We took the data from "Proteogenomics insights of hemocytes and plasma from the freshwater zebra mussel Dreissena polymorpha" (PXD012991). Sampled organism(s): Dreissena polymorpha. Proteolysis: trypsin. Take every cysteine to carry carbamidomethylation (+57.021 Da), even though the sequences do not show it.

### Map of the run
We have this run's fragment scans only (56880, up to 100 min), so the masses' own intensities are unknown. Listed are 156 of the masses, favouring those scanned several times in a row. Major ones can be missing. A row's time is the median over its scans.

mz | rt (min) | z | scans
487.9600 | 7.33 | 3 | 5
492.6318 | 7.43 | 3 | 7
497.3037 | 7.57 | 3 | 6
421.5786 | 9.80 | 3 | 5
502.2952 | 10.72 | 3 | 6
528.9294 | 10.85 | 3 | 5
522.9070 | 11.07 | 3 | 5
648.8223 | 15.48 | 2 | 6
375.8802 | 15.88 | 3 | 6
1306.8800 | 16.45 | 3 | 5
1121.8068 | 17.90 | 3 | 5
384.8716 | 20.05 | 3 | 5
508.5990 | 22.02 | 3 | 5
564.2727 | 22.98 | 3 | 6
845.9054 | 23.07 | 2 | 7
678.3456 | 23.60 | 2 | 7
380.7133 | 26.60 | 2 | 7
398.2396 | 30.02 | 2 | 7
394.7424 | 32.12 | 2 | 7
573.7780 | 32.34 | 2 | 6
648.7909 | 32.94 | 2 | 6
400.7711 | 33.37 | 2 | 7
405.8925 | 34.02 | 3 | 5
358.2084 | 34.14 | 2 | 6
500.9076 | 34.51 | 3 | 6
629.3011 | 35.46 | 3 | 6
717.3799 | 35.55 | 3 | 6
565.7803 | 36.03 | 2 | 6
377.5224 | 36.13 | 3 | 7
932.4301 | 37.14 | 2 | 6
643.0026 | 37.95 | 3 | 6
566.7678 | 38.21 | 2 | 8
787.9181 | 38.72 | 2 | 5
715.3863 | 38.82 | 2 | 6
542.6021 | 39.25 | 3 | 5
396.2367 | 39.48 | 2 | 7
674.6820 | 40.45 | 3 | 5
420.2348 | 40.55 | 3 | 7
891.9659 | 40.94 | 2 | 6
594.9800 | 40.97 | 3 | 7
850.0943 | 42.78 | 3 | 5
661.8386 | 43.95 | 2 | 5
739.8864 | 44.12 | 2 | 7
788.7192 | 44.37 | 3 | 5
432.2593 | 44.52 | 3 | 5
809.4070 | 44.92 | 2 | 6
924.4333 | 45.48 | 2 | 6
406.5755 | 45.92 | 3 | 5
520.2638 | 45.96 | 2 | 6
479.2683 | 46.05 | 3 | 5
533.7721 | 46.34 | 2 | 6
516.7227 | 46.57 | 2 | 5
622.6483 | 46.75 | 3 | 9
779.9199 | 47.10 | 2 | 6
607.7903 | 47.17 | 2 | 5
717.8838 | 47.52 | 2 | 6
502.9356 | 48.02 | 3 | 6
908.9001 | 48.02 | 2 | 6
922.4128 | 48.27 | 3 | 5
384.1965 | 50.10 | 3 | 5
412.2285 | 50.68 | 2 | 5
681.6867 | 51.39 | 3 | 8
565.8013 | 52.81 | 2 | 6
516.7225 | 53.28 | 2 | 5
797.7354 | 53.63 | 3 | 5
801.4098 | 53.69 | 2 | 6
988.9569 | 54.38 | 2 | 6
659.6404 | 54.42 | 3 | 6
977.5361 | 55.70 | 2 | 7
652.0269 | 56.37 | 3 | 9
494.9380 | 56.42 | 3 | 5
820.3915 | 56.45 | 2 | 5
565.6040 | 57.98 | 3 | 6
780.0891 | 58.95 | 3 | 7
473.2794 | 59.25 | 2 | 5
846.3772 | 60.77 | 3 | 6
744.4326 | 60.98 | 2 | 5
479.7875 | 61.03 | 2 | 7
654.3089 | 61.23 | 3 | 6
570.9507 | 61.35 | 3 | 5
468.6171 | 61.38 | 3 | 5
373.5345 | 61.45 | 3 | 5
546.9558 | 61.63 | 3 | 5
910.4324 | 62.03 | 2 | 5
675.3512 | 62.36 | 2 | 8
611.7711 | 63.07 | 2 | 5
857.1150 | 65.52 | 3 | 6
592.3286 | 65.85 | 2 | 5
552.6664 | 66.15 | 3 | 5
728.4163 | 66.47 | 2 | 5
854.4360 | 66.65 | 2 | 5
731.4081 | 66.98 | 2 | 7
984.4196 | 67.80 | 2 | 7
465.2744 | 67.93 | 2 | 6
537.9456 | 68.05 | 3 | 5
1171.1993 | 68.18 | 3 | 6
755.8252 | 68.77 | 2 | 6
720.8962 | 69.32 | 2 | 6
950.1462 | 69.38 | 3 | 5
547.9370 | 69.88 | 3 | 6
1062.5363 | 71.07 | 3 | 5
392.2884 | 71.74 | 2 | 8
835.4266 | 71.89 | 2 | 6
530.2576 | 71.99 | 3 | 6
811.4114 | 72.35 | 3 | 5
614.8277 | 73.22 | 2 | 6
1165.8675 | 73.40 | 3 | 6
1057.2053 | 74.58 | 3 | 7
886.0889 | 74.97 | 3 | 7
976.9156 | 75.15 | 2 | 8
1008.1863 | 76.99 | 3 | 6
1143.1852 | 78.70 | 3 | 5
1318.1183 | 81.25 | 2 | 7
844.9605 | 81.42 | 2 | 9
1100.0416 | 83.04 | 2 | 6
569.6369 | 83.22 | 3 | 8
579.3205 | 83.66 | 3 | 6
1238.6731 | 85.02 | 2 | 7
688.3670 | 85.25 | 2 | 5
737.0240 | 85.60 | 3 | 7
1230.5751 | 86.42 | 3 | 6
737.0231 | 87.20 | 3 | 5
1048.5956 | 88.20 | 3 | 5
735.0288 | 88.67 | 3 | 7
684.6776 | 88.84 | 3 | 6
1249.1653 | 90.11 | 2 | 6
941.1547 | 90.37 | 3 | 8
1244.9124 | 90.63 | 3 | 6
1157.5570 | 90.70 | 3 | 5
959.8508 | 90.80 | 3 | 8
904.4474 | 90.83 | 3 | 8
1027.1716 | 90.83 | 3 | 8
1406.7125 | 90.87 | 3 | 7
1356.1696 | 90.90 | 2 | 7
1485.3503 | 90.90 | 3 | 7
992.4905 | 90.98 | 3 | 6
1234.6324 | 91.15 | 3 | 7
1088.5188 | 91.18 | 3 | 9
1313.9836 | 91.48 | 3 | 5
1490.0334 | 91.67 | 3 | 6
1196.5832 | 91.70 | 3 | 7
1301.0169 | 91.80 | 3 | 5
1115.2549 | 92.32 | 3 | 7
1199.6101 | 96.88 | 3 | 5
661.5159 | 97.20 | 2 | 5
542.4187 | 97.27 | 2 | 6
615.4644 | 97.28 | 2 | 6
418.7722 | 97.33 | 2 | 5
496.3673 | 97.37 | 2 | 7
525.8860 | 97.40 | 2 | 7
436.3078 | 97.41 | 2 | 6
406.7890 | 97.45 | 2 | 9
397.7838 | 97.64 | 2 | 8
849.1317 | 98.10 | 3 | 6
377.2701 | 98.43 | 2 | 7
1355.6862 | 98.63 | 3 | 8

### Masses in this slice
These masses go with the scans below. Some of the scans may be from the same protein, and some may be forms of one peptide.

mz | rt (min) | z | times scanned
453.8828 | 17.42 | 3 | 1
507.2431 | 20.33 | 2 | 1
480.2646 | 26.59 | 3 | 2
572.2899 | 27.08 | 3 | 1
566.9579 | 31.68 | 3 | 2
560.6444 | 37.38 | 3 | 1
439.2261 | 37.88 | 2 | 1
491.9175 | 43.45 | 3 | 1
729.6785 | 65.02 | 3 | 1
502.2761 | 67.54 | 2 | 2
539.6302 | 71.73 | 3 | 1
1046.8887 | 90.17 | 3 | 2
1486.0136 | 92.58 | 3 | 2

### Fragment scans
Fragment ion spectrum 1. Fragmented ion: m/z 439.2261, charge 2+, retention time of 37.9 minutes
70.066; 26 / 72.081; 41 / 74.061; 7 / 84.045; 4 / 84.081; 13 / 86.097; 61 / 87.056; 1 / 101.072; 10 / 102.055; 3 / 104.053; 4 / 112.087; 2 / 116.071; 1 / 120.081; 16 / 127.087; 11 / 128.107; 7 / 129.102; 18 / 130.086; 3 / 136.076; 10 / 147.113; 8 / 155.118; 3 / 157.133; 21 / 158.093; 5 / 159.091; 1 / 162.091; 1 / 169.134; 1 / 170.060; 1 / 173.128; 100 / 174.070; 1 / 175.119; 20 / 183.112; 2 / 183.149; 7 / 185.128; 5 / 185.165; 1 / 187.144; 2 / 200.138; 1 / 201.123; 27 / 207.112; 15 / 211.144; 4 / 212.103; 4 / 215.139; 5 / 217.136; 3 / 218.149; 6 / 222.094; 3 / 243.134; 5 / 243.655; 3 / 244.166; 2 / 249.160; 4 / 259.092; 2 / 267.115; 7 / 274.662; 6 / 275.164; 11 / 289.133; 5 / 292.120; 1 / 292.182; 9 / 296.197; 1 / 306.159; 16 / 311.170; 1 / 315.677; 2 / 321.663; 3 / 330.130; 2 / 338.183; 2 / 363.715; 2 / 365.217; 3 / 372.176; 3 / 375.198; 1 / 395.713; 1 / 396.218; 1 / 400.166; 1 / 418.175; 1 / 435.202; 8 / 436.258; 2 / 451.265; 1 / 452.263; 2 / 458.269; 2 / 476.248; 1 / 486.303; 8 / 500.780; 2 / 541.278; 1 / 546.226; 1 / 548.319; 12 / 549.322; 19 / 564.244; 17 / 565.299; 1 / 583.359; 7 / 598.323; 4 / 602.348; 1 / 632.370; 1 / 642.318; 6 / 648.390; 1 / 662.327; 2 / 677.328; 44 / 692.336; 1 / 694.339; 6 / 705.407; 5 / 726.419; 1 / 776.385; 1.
Fragment matches: 72.081: Imm-V | 74.061: a1 | 84.045: Imm-E-H2O | 86.097: Imm-L/I | 102.055: Imm-E | 104.053: Imm-M | 112.087: Imm-R-NH3 | 158.093: y1-NH3 | 173.128: a2 | 175.119: y1 | 183.112: b2-H2O | 201.123: b2 | 215.139: LE-CO internal | 243.134: LE internal | 259.092: EE internal | 289.133: y2-NH3 | 296.197: b3-H2O | 306.159: y2 | 372.176: LEE internal | 418.175: y3-NH3 | 435.202: y3 | 564.244: y4 | 677.328: y5
Candidates:
1) TVLEEMR	99%
Protein: Glycogen [starch] synthase (DPMN_010027, A0A9D4N0R5)

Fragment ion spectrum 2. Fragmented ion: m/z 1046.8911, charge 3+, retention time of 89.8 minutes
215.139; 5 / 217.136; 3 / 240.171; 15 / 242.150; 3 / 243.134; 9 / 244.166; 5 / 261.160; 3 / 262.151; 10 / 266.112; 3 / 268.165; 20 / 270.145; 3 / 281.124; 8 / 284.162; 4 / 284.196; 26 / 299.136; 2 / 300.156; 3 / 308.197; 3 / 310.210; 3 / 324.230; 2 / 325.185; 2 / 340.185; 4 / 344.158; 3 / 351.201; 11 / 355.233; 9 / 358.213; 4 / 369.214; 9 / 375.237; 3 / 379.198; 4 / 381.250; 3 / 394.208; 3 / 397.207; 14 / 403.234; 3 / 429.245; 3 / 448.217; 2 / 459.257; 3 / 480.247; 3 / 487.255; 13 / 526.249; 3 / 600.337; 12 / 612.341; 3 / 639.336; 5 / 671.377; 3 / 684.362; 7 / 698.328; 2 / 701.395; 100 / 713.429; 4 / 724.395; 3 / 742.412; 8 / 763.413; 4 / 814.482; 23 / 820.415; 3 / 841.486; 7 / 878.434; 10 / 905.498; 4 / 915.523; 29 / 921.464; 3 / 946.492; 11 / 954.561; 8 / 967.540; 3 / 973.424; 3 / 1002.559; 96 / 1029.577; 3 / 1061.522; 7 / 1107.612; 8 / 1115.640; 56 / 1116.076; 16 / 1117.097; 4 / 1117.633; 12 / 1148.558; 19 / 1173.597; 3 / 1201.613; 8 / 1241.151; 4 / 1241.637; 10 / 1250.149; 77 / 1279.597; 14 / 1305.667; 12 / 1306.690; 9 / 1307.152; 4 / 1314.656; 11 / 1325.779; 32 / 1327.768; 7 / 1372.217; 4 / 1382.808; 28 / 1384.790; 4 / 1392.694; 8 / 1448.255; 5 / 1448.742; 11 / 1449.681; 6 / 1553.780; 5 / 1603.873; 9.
Fragment matches: 215.139: TL internal | 242.150: VAA internal | 243.134: EL internal | 261.160: LF internal | 262.151: y2 | 268.165: GPI internal | 284.196: b3 | 324.230: PII internal | 351.201: y6++ | 355.233: b4 | 358.213: y3-NH3 | 375.237: y3 | 381.250: GPII internal | 459.257: y4-NH3 | 487.255: PLFE internal | 600.337: PLFEL internal | 684.362: y6-NH3 | 701.395: y6 | 814.482: y7 | 841.486: b8 | 915.523: y8 | 954.561: b9 | 1002.559: y9 | 1115.640: y10 | 1117.633: b10 | 1325.779: y12 | 1382.808: y13
Candidates:
1) LVAAPLFELYDNSTGYGPIISTLPQTLSR via the M+2 peak	75%
2) LVAAPLFELYDN(+0.98)STGYGPIISTLPQTLSR via the M+1 peak	25%
A deamidated peptide is hard to tell from a heavier isotope of the unmodified one.
Protein: Cleavage and polyadenylation specificity factor subunit 5 (DPMN_177717, A0A9D4EAQ7)

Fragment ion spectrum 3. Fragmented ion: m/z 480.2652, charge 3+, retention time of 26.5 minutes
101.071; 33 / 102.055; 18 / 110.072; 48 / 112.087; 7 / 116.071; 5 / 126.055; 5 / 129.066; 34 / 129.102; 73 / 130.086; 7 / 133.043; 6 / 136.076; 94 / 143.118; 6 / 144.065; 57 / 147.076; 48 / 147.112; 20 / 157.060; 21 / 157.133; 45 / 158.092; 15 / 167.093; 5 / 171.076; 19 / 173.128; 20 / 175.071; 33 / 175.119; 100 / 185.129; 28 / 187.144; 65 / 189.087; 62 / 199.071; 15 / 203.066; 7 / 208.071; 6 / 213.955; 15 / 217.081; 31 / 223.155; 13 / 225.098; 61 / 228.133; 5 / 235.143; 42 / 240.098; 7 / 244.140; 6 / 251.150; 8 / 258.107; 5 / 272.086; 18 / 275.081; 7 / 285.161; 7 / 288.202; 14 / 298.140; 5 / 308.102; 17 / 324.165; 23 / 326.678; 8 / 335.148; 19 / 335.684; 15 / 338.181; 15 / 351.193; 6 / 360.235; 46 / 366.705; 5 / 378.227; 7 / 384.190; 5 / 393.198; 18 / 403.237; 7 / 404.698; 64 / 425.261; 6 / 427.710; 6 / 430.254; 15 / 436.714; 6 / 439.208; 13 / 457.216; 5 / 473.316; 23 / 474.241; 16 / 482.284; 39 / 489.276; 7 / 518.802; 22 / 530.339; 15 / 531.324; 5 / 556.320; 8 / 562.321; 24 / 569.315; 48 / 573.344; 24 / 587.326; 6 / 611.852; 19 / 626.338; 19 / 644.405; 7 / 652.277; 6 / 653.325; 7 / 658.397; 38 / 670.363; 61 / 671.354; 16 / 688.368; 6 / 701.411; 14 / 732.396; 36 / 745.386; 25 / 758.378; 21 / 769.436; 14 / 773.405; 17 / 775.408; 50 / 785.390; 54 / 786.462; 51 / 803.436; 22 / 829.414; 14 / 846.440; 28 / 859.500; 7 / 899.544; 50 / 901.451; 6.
Fragment matches: 101.071: Imm-Q | 110.072: Imm-H | 112.087: Imm-R-NH3 | 158.092: y1-NH3 | 175.119: y1 | 189.087: a2 | 199.071: b2-H2O | 217.081: b2 | 298.140: b3-H2O | 324.165: VSH internal | 338.181: SHI internal | 360.235: y3 | 473.316: y4 | 518.802: y9++ | 562.321: y10++ | 611.852: y11++ | 653.325: b6 | 658.397: y6 | 769.436: y7-NH3 | 786.462: y7 | 899.544: y8
Candidates:
1) DTVSHIQGQIGKR	99%
Protein: Glycogen [starch] synthase (DPMN_010027, A0A9D4N0R5)

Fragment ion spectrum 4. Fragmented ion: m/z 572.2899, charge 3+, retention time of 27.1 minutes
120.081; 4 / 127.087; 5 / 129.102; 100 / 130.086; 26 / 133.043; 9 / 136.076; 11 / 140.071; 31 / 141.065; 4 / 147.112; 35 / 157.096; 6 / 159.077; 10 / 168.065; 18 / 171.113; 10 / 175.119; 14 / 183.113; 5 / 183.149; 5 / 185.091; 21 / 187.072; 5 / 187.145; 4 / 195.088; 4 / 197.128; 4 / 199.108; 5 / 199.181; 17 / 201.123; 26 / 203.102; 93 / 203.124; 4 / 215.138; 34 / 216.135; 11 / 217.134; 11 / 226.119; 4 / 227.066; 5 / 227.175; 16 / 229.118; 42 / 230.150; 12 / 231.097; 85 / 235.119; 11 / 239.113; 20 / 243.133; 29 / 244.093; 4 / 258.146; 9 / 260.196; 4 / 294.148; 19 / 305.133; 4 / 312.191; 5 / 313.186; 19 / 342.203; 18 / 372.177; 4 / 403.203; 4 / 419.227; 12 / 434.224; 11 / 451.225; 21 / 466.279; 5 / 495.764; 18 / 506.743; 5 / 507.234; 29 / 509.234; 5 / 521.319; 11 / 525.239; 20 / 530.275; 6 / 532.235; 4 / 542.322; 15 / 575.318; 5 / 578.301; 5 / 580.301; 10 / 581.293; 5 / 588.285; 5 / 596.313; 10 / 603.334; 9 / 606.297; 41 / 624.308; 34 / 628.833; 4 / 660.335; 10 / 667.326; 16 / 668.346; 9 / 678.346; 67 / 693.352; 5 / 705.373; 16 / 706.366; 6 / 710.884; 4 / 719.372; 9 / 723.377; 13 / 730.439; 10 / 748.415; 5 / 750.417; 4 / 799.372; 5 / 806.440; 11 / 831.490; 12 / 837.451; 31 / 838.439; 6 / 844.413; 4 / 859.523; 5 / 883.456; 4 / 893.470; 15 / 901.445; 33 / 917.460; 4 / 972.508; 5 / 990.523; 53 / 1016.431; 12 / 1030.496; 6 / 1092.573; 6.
Fragment matches: 129.102: y1-H2O | 130.086: y1-NH3 | 147.112: y1 | 203.102: a2 | 230.150: y2-CH4SO | 231.097: b2 | 294.148: y2 | 342.203: VEL internal | 372.177: PHH internal | 419.227: y7-CH4SO++ | 451.225: y7++ | 466.279: y4-CH4SO | 506.743: y8-H2O++ | 507.234: y8-NH3++ | 509.234: PHHH internal | 530.275: y4 | 603.334: y5-CH4SO | 628.833: y10++ | 693.352: y11++ | 837.451: y7-CH4SO | 901.445: y7 | 1030.496: y8
Candidates:
1) TEVELLEPHHHVM(+15.99)K	99%
Protein: Glycogen [starch] synthase (DPMN_010027, A0A9D4N0R5)

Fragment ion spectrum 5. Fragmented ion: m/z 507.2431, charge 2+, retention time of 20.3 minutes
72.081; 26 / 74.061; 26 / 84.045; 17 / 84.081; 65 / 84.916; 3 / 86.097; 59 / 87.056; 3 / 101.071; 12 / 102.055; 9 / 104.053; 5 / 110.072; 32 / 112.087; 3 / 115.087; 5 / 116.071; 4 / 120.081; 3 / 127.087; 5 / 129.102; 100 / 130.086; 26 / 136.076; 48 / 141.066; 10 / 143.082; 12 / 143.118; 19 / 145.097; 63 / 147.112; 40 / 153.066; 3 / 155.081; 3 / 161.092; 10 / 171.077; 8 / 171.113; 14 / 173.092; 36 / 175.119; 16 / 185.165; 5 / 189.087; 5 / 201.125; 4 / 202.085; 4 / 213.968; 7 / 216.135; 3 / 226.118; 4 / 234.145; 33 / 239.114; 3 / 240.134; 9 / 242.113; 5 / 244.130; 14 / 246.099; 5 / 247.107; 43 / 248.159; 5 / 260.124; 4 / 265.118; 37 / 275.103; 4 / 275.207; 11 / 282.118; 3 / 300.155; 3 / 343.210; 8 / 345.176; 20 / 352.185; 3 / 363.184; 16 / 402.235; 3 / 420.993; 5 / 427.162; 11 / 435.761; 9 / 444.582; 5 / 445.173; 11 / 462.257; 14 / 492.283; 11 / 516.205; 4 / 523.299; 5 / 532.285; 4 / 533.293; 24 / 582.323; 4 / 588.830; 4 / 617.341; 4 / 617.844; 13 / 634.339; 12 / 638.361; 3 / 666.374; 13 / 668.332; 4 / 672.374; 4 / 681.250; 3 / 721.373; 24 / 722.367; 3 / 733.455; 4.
Fragment matches: 72.081: Imm-V | 74.061: Imm-T | 84.045: Imm-E-H2O | 84.081: Imm-K-NH3 | 102.055: a1 | 129.102: y1-H2O | 130.086: y1-NH3 | 136.076: Imm-Y | 147.112: y1 | 216.135: y2-H2O | 234.145: y2 | 242.113: STA-H2O internal | 260.124: STA internal | 265.118: a2 | 275.103: b2-H2O | 300.155: AVE internal | 345.176: y3-H2O | 352.185: y7-H2O++ | 363.184: y3 | 462.257: y4 | 533.293: y5 | 634.339: y6 | 721.373: y7
Candidates:
1) EYSTAVESK	99%
Protein: Prohibitin (DPMN_130405, A0A9D4H4I9)

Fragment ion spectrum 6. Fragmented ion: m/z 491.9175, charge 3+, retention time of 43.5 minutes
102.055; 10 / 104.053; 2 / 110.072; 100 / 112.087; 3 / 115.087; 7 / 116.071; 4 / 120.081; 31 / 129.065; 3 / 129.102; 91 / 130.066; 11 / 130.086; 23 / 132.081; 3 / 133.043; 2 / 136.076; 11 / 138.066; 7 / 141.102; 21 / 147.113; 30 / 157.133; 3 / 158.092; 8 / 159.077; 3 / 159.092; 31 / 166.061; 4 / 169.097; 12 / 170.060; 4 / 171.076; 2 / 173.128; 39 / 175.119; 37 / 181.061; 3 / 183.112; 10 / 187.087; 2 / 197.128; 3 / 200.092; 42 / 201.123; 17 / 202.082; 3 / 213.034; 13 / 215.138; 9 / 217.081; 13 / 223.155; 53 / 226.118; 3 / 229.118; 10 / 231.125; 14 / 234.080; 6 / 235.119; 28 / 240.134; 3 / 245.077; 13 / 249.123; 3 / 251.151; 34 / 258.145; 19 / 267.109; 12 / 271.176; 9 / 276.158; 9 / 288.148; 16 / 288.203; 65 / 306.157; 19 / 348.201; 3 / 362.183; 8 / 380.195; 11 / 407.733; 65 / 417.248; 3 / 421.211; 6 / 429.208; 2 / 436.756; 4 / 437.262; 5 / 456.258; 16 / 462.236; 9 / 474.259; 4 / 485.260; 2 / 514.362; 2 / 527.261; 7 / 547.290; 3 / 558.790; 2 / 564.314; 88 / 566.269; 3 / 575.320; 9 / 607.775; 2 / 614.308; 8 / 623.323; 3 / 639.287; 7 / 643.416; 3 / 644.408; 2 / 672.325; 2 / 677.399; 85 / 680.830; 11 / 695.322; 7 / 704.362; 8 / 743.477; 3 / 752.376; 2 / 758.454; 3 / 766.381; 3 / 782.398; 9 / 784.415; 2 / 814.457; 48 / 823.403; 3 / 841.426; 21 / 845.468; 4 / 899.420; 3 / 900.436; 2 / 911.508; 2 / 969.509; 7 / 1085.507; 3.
Fragment matches: 102.055: Imm-E | 110.072: Imm-H | 120.081: Imm-F | 129.102: y1-H2O | 130.066: y2-NH3++ | 130.086: y1-NH3 | 147.113: y1 | 159.092: Imm-W | 201.123: a2 | 229.118: b2 | 258.145: y2-H2O | 276.158: y2 | 362.183: HEL-H2O internal | 380.195: HEL internal | 421.211: y6++ | 462.236: y3 | 485.260: y7++ | 558.790: y8++ | 566.269: HELW internal | 575.320: y4 | 614.308: y9-H2O++ | 623.323: y9++ | 672.325: y10-NH3++ | 680.830: y10++ | 704.362: y5 | 752.376: b6-H2O | 823.403: y6-H2O | 841.426: y6 | 899.420: b7 | 969.509: y7
Candidates:
1) LDEFKHELWEK	99%
Protein: Glycogen [starch] synthase (DPMN_010027, A0A9D4N0R5)
Likely also present: APHIFEIR [z=2] - 169.097: b2 | 175.119: y1 | 288.203: y2 | 306.157: b3 | 417.248: y3 | 564.314: y4 | 677.399: y5 | 814.457: y6 | 911.508: y7

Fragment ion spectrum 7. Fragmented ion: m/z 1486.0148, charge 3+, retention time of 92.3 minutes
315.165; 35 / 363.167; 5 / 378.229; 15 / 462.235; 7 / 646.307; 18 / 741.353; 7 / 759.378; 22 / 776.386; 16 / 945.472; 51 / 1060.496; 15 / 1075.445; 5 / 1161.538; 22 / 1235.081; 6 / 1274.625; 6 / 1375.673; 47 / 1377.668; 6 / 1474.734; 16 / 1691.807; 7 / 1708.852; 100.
Fragment matches: none
Candidates: unknown
A peptide near this m/z would explain some peaks: NSIFTNVAETADGGFFWEGLEDETDPHVTITDWLGNNWR [z=3] - 315.165: b3 | 462.235: b4 | 646.307: y5 | 945.472: y7 | 1060.496: y8 | 1161.538: y9 | 1274.625: y10 | 1375.673: y11 | 1708.852: y14

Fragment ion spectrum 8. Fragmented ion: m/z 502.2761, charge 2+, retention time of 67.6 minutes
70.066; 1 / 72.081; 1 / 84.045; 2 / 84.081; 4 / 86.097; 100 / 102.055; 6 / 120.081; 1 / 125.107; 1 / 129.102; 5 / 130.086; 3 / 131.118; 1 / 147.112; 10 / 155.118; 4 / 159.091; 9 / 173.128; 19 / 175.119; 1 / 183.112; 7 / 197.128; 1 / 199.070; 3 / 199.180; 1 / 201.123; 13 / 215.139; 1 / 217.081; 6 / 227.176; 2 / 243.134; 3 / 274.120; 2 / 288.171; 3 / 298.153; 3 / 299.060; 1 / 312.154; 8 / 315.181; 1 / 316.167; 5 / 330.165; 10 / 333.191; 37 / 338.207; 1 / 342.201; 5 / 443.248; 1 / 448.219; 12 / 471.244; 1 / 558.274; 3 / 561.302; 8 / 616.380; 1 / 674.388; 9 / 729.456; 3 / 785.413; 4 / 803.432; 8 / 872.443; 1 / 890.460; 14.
Fragment matches: 84.045: Imm-E-H2O | 84.081: Imm-K-NH3 | 86.097: Imm-L/I | 102.055: Imm-E | 129.102: y1-H2O | 130.086: y1-NH3 | 147.112: y1 | 159.091: Imm-W | 173.128: a2 | 183.112: b2-H2O | 199.070: SE-H2O internal | 199.180: LL-CO internal | 201.123: b2 | 215.139: EL-CO internal | 217.081: SE internal | 227.176: LL internal | 243.134: EL internal | 312.154: b3-H2O | 315.181: y2-H2O | 316.167: y2-NH3 | 330.165: b3 | 333.191: y2 | 342.201: LLD internal | 443.248: b4 | 448.219: y3 | 471.244: ELLD internal | 561.302: y4 | 674.388: y5 | 785.413: y6-H2O | 803.432: y6 | 872.443: y7-H2O | 890.460: y7
Candidates:
1) LSELLDWK	99%
Protein: Glycogen [starch] synthase (DPMN_010027, A0A9D4N0R5)

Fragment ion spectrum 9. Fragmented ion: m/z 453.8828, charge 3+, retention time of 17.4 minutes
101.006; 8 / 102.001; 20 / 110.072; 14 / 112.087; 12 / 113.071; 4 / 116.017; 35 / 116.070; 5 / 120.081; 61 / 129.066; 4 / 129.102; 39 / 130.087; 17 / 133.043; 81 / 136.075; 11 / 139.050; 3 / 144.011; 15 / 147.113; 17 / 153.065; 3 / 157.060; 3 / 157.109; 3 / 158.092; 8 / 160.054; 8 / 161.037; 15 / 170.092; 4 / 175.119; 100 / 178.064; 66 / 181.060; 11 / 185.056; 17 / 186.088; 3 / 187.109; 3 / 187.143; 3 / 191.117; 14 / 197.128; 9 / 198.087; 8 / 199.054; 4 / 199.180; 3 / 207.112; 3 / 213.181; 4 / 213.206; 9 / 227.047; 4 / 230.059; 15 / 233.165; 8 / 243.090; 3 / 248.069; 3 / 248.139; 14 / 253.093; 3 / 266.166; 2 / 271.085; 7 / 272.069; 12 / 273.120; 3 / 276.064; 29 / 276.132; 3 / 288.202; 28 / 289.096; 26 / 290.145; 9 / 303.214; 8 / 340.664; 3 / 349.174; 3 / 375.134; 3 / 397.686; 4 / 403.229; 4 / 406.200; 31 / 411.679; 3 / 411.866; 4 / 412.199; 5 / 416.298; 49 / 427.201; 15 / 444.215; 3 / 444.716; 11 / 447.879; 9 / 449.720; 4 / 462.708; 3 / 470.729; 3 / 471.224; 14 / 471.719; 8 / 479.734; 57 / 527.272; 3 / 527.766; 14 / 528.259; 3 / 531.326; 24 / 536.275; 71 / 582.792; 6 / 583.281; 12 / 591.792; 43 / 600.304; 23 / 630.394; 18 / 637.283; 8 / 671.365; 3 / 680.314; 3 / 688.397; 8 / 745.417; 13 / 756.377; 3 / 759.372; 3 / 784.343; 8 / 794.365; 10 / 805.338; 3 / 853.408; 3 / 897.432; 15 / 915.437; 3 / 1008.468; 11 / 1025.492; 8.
Fragment matches: 110.072: Imm-H | 112.087: Imm-R-NH3 | 120.081: Imm-F | 133.043: a1 | 157.109: y1-H2O | 158.092: y1-NH3 | 175.119: y1 | 253.093: HD internal | 271.085: b2-H2O | 272.069: b2-NH3 | 273.120: y2-NH3 | 289.096: b2 | 290.145: y2 | 340.664: y5-NH3++ | 349.174: y5++ | 397.686: y6-NH3++ | 406.200: y6++ | 427.201: y3 | 447.879: precursor-H2O+++ | 470.729: y7-H2O++ | 471.224: y7-NH3++ | 479.734: y7++ | 527.272: y8-H2O++ | 527.766: y8-NH3++ | 536.275: y8++ | 591.792: y9-NH3++ | 600.304: y9++ | 680.314: y5-NH3 | 794.365: y6-NH3
Candidates:
1) CQLFNNRHDR	99%
Protein: Glycogen [starch] synthase (DPMN_010027, A0A9D4N0R5)
Likely also present: CDVDIRK [z=2] - 147.113: y1 | 276.064: b2 | 303.214: y2 | 375.134: b3 | 416.298: y3 | 531.326: y4 | 630.394: y5 | 745.417: y6

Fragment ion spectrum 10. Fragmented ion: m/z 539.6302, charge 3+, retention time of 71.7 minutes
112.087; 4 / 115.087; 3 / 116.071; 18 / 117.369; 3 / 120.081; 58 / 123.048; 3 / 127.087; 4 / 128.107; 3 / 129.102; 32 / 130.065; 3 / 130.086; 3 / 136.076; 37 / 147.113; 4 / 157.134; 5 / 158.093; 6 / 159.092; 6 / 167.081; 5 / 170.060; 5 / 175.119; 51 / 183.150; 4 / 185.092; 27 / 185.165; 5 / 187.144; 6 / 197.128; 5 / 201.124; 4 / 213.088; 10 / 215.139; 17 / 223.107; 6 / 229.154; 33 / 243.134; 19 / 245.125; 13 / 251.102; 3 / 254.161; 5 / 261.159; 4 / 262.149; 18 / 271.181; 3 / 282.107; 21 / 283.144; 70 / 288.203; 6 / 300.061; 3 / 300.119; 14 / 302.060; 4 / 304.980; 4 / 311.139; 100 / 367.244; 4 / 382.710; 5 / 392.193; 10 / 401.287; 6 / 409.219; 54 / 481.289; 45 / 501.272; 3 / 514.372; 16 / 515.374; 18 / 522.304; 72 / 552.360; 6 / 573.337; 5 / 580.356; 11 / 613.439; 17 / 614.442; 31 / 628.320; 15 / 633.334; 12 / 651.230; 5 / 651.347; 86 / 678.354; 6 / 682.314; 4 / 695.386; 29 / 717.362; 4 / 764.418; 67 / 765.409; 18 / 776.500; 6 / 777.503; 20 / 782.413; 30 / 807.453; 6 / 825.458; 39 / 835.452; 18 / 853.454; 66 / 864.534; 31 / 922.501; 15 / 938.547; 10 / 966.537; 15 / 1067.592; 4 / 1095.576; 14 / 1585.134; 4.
Fragment matches: 112.087: Imm-R-NH3 | 120.081: Imm-F | 158.093: y1-NH3 | 175.119: y1 | 215.139: LE-CO internal | 243.134: LE internal | 245.125: y2-NH3 | 254.161: b2 | 261.159: IF internal | 262.149: y2 | 367.244: b3 | 382.710: b7-H2O++ | 392.193: y3-NH3 | 409.219: y3 | 481.289: b4 | 522.304: y4 | 552.360: a5 | 580.356: b5 | 633.334: y5-H2O | 651.347: y5 | 678.354: b6-NH3 | 695.386: b6 | 782.413: b7 | 825.458: a8 | 853.454: b8 | 922.501: y8 | 966.537: b9 | 1095.576: b10
Candidates:
1) RPINVDSALEIFSR	99%
Protein: Pre-mRNA-processing factor 39 (DPMN_090023, A0A9D4KYX9)

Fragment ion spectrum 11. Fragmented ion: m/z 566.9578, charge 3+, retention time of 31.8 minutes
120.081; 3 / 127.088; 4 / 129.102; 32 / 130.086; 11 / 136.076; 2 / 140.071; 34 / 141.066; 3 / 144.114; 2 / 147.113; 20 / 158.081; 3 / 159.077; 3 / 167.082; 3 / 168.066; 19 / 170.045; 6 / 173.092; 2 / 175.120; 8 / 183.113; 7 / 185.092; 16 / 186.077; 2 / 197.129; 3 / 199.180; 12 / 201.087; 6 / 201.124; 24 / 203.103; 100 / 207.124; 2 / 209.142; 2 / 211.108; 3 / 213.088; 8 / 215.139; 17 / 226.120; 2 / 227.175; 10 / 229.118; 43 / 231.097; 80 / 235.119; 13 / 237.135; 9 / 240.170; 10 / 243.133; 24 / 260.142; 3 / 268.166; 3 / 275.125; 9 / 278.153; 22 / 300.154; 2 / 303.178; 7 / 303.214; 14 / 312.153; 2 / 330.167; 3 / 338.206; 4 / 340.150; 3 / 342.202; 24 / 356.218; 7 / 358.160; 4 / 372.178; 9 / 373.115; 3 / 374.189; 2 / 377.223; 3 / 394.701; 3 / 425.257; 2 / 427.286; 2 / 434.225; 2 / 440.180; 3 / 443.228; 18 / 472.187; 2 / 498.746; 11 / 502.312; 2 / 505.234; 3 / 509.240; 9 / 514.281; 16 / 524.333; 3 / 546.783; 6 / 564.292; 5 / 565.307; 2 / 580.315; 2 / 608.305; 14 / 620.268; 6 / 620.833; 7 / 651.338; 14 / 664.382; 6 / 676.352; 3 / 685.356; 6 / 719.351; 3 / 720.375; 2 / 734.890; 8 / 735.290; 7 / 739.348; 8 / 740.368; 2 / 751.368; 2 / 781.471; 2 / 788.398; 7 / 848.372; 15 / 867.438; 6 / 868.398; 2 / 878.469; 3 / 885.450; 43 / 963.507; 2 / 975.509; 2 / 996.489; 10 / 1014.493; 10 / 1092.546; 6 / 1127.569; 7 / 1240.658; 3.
Compared with scan 4, the neutral mass is about 16.00 Da lighter. Recurring here: that scan's b2 and y1. Moved by the same mass, divided by the ion's charge: that scan's y2 to 278.153, y4 to 514.281, y7 to 885.450, y7++ to 443.228, y8 to 1014.493.
Fragment matches: 129.102: y1-H2O | 130.086: y1-NH3 | 147.113: y1 | 199.180: LL-CO internal | 201.124: EV-CO internal | 203.103: a2 | 207.124: PH-CO internal | 209.142: HV-CO internal | 211.108: EV-H2O internal | 213.088: b2-H2O | 215.139: EL-CO internal | 227.175: LL internal | 229.118: EV internal | 231.097: b2 | 235.119: PH internal | 237.135: HV internal | 243.133: EL internal | 260.142: y2-H2O | 275.125: HH internal | 278.153: y2 | 312.153: b3-H2O | 330.167: b3 | 338.206: ELL-H2O internal | 340.150: EVE-H2O internal | 342.202: VEL internal | 356.218: ELL internal | 358.160: EVE internal | 372.178: PHH internal | 377.223: y3 | 394.701: y6++ | 443.228: y7++ | 498.746: y8-H2O++ | 505.234: HHVM internal | 509.240: PHHH internal | 514.281: y4 | 564.292: y9++ | 608.305: PHHHV internal | 620.833: y10++ | 651.338: y5 | 676.352: y11-H2O++ | 685.356: y11++ | 734.890: y12++ | 739.348: PHHHVM internal | 788.398: y6 | 885.450: y7 | 996.489: y8-H2O | 1014.493: y8 | 1127.569: y9 | 1240.658: y10
Candidates:
1) TEVELLEPHHHVMK	99%
Protein: Glycogen [starch] synthase (DPMN_010027, A0A9D4N0R5)

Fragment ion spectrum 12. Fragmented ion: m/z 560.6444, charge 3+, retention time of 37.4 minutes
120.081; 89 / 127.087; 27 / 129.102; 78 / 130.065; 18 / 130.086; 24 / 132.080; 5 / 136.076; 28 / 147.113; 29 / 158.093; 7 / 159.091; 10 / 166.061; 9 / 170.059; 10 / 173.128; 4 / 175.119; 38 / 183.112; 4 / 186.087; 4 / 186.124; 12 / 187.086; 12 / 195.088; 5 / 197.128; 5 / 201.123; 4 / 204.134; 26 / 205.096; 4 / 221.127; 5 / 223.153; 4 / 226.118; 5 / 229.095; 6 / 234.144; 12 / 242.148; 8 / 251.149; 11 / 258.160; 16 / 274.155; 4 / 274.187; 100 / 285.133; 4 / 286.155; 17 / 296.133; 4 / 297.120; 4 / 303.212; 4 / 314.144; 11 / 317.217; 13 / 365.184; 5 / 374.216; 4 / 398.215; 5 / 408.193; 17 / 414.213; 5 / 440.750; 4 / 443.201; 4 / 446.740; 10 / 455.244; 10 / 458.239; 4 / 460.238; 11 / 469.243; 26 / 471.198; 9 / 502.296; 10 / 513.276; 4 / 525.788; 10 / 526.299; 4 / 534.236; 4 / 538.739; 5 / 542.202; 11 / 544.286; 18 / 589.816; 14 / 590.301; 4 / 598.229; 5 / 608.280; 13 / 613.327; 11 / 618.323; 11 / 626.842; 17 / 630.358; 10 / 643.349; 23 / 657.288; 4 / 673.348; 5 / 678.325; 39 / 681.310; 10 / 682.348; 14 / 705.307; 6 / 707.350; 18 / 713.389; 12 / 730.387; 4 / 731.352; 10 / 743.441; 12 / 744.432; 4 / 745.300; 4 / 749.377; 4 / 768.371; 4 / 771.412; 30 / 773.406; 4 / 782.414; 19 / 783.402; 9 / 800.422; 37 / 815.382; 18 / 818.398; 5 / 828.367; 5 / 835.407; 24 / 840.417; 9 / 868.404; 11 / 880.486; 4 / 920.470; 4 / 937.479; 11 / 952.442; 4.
Fragment matches: 129.102: y1-H2O | 130.086: y1-NH3 | 147.113: y1 | 186.124: y2-H2O | 204.134: y2 | 242.148: b2 | 314.144: QGQ internal | 317.217: y3 | 440.750: y8++ | 460.238: b8-H2O++ | 469.243: b8++ | 502.296: y5 | 513.276: b4 | 525.788: b9++ | 589.816: b10++ | 613.327: y6-NH3 | 618.323: b11++ | 630.358: y6 | 673.348: b12-H2O++ | 682.348: b12++ | 713.389: b6 | 730.387: b13-NH3++ | 743.441: y7 | 782.414: b7-H2O | 783.402: b7-NH3 | 800.422: b7 | 880.486: y8 | 920.470: b8-NH3 | 937.479: b8
Candidates:
1) QLRDTVSHIQGQIGK	99%
Protein: Glycogen [starch] synthase (DPMN_010027, A0A9D4N0R5)
Likely also present: FGEHFLHHGTMDVR [z=3] - 175.119: y1 | 205.096: b2 | 274.187: y2 | 471.198: b4 | 678.325: y6 | 731.352: b6 | 815.382: y7 | 868.404: b7 | 952.442: y8

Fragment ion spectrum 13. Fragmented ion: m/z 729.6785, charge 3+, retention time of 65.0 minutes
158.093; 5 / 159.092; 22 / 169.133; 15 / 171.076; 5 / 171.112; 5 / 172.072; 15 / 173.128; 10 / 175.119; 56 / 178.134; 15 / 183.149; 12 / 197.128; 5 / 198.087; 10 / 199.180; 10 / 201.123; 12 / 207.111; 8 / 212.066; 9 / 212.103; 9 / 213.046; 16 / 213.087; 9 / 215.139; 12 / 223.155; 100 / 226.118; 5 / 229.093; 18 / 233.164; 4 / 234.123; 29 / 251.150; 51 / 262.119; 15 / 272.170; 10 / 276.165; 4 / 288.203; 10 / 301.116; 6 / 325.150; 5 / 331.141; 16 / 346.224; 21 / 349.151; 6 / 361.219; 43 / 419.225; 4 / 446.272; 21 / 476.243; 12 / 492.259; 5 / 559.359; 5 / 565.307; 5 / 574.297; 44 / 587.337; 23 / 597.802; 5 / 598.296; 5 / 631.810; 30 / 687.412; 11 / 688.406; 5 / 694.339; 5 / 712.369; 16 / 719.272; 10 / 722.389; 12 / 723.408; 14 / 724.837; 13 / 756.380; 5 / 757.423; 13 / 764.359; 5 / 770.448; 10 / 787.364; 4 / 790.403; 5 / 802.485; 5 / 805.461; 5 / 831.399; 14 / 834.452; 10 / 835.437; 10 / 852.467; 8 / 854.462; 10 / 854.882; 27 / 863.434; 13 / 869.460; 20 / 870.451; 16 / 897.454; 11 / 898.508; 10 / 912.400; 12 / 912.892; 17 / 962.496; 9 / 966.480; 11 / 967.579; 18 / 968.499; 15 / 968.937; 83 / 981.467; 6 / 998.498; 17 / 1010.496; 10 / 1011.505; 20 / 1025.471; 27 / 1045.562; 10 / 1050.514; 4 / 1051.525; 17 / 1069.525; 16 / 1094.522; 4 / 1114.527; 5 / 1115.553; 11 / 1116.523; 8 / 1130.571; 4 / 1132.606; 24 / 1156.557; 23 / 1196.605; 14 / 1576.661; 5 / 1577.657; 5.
Fragment matches: 158.093: y1-NH3 | 159.092: Imm-W | 175.119: y1 | 223.155: a2 | 251.150: b2 | 346.224: b3-H2O | 361.219: y3 | 476.243: y4 | 574.297: y9++ | 631.810: y10++ | 724.837: y12++ | 831.399: y7-NH3 | 854.882: y14++ | 912.400: y15++ | 968.937: y16++ | 1025.471: y17++
Candidates:
1) HILDMEADDWITRDDVSR	99%
Protein: Amidohydrolase-related domain-containing protein (DPMN_115809, A0A9D4QTP7)

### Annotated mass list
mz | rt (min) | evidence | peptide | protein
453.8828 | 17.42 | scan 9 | CQLFNNRHDR | Glycogen [starch] synthase (A0A9D4N0R5)
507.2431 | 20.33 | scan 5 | EYSTAVESK | Prohibitin (A0A9D4H4I9)
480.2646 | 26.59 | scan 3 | DTVSHIQGQIGKR | Glycogen [starch] synthase (A0A9D4N0R5)
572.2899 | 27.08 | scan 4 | TEVELLEPHHHVM(+15.99)K | Glycogen [starch] synthase (A0A9D4N0R5)
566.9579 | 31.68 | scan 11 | TEVELLEPHHHVMK | Glycogen [starch] synthase (A0A9D4N0R5)
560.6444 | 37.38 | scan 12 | QLRDTVSHIQGQIGK | Glycogen [starch] synthase (A0A9D4N0R5)
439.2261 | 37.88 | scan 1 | TVLEEMR | Glycogen [starch] synthase (A0A9D4N0R5)
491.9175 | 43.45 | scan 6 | LDEFKHELWEK | Glycogen [starch] synthase (A0A9D4N0R5)
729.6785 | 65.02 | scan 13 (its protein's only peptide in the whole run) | HILDMEADDWITRDDVSR | Amidohydrolase-related domain-containing protein (A0A9D4QTP7) (rests on one peptide)
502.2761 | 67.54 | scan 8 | LSELLDWK | Glycogen [starch] synthase (A0A9D4N0R5)
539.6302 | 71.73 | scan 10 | RPINVDSALEIFSR | Pre-mRNA-processing factor 39 (A0A9D4KYX9)
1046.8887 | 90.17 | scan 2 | LVAAPLFELYDNSTGYGPIISTLPQTLSR via the M+2 peak (uncertain) | Cleavage and polyadenylation specificity factor subunit 5 (A0A9D4EAQ7)
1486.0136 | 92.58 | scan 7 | unknown | -

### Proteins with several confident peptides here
- Scans 1, 3, 4, 6, 8, 9, 11 and 12: 7 peptides of Glycogen [starch] synthase (DPMN_010027, A0A9D4N0R5). These scans cover residues 35-55, 86-96, 348-363, 423-432 and 552-559 of its 636 residues.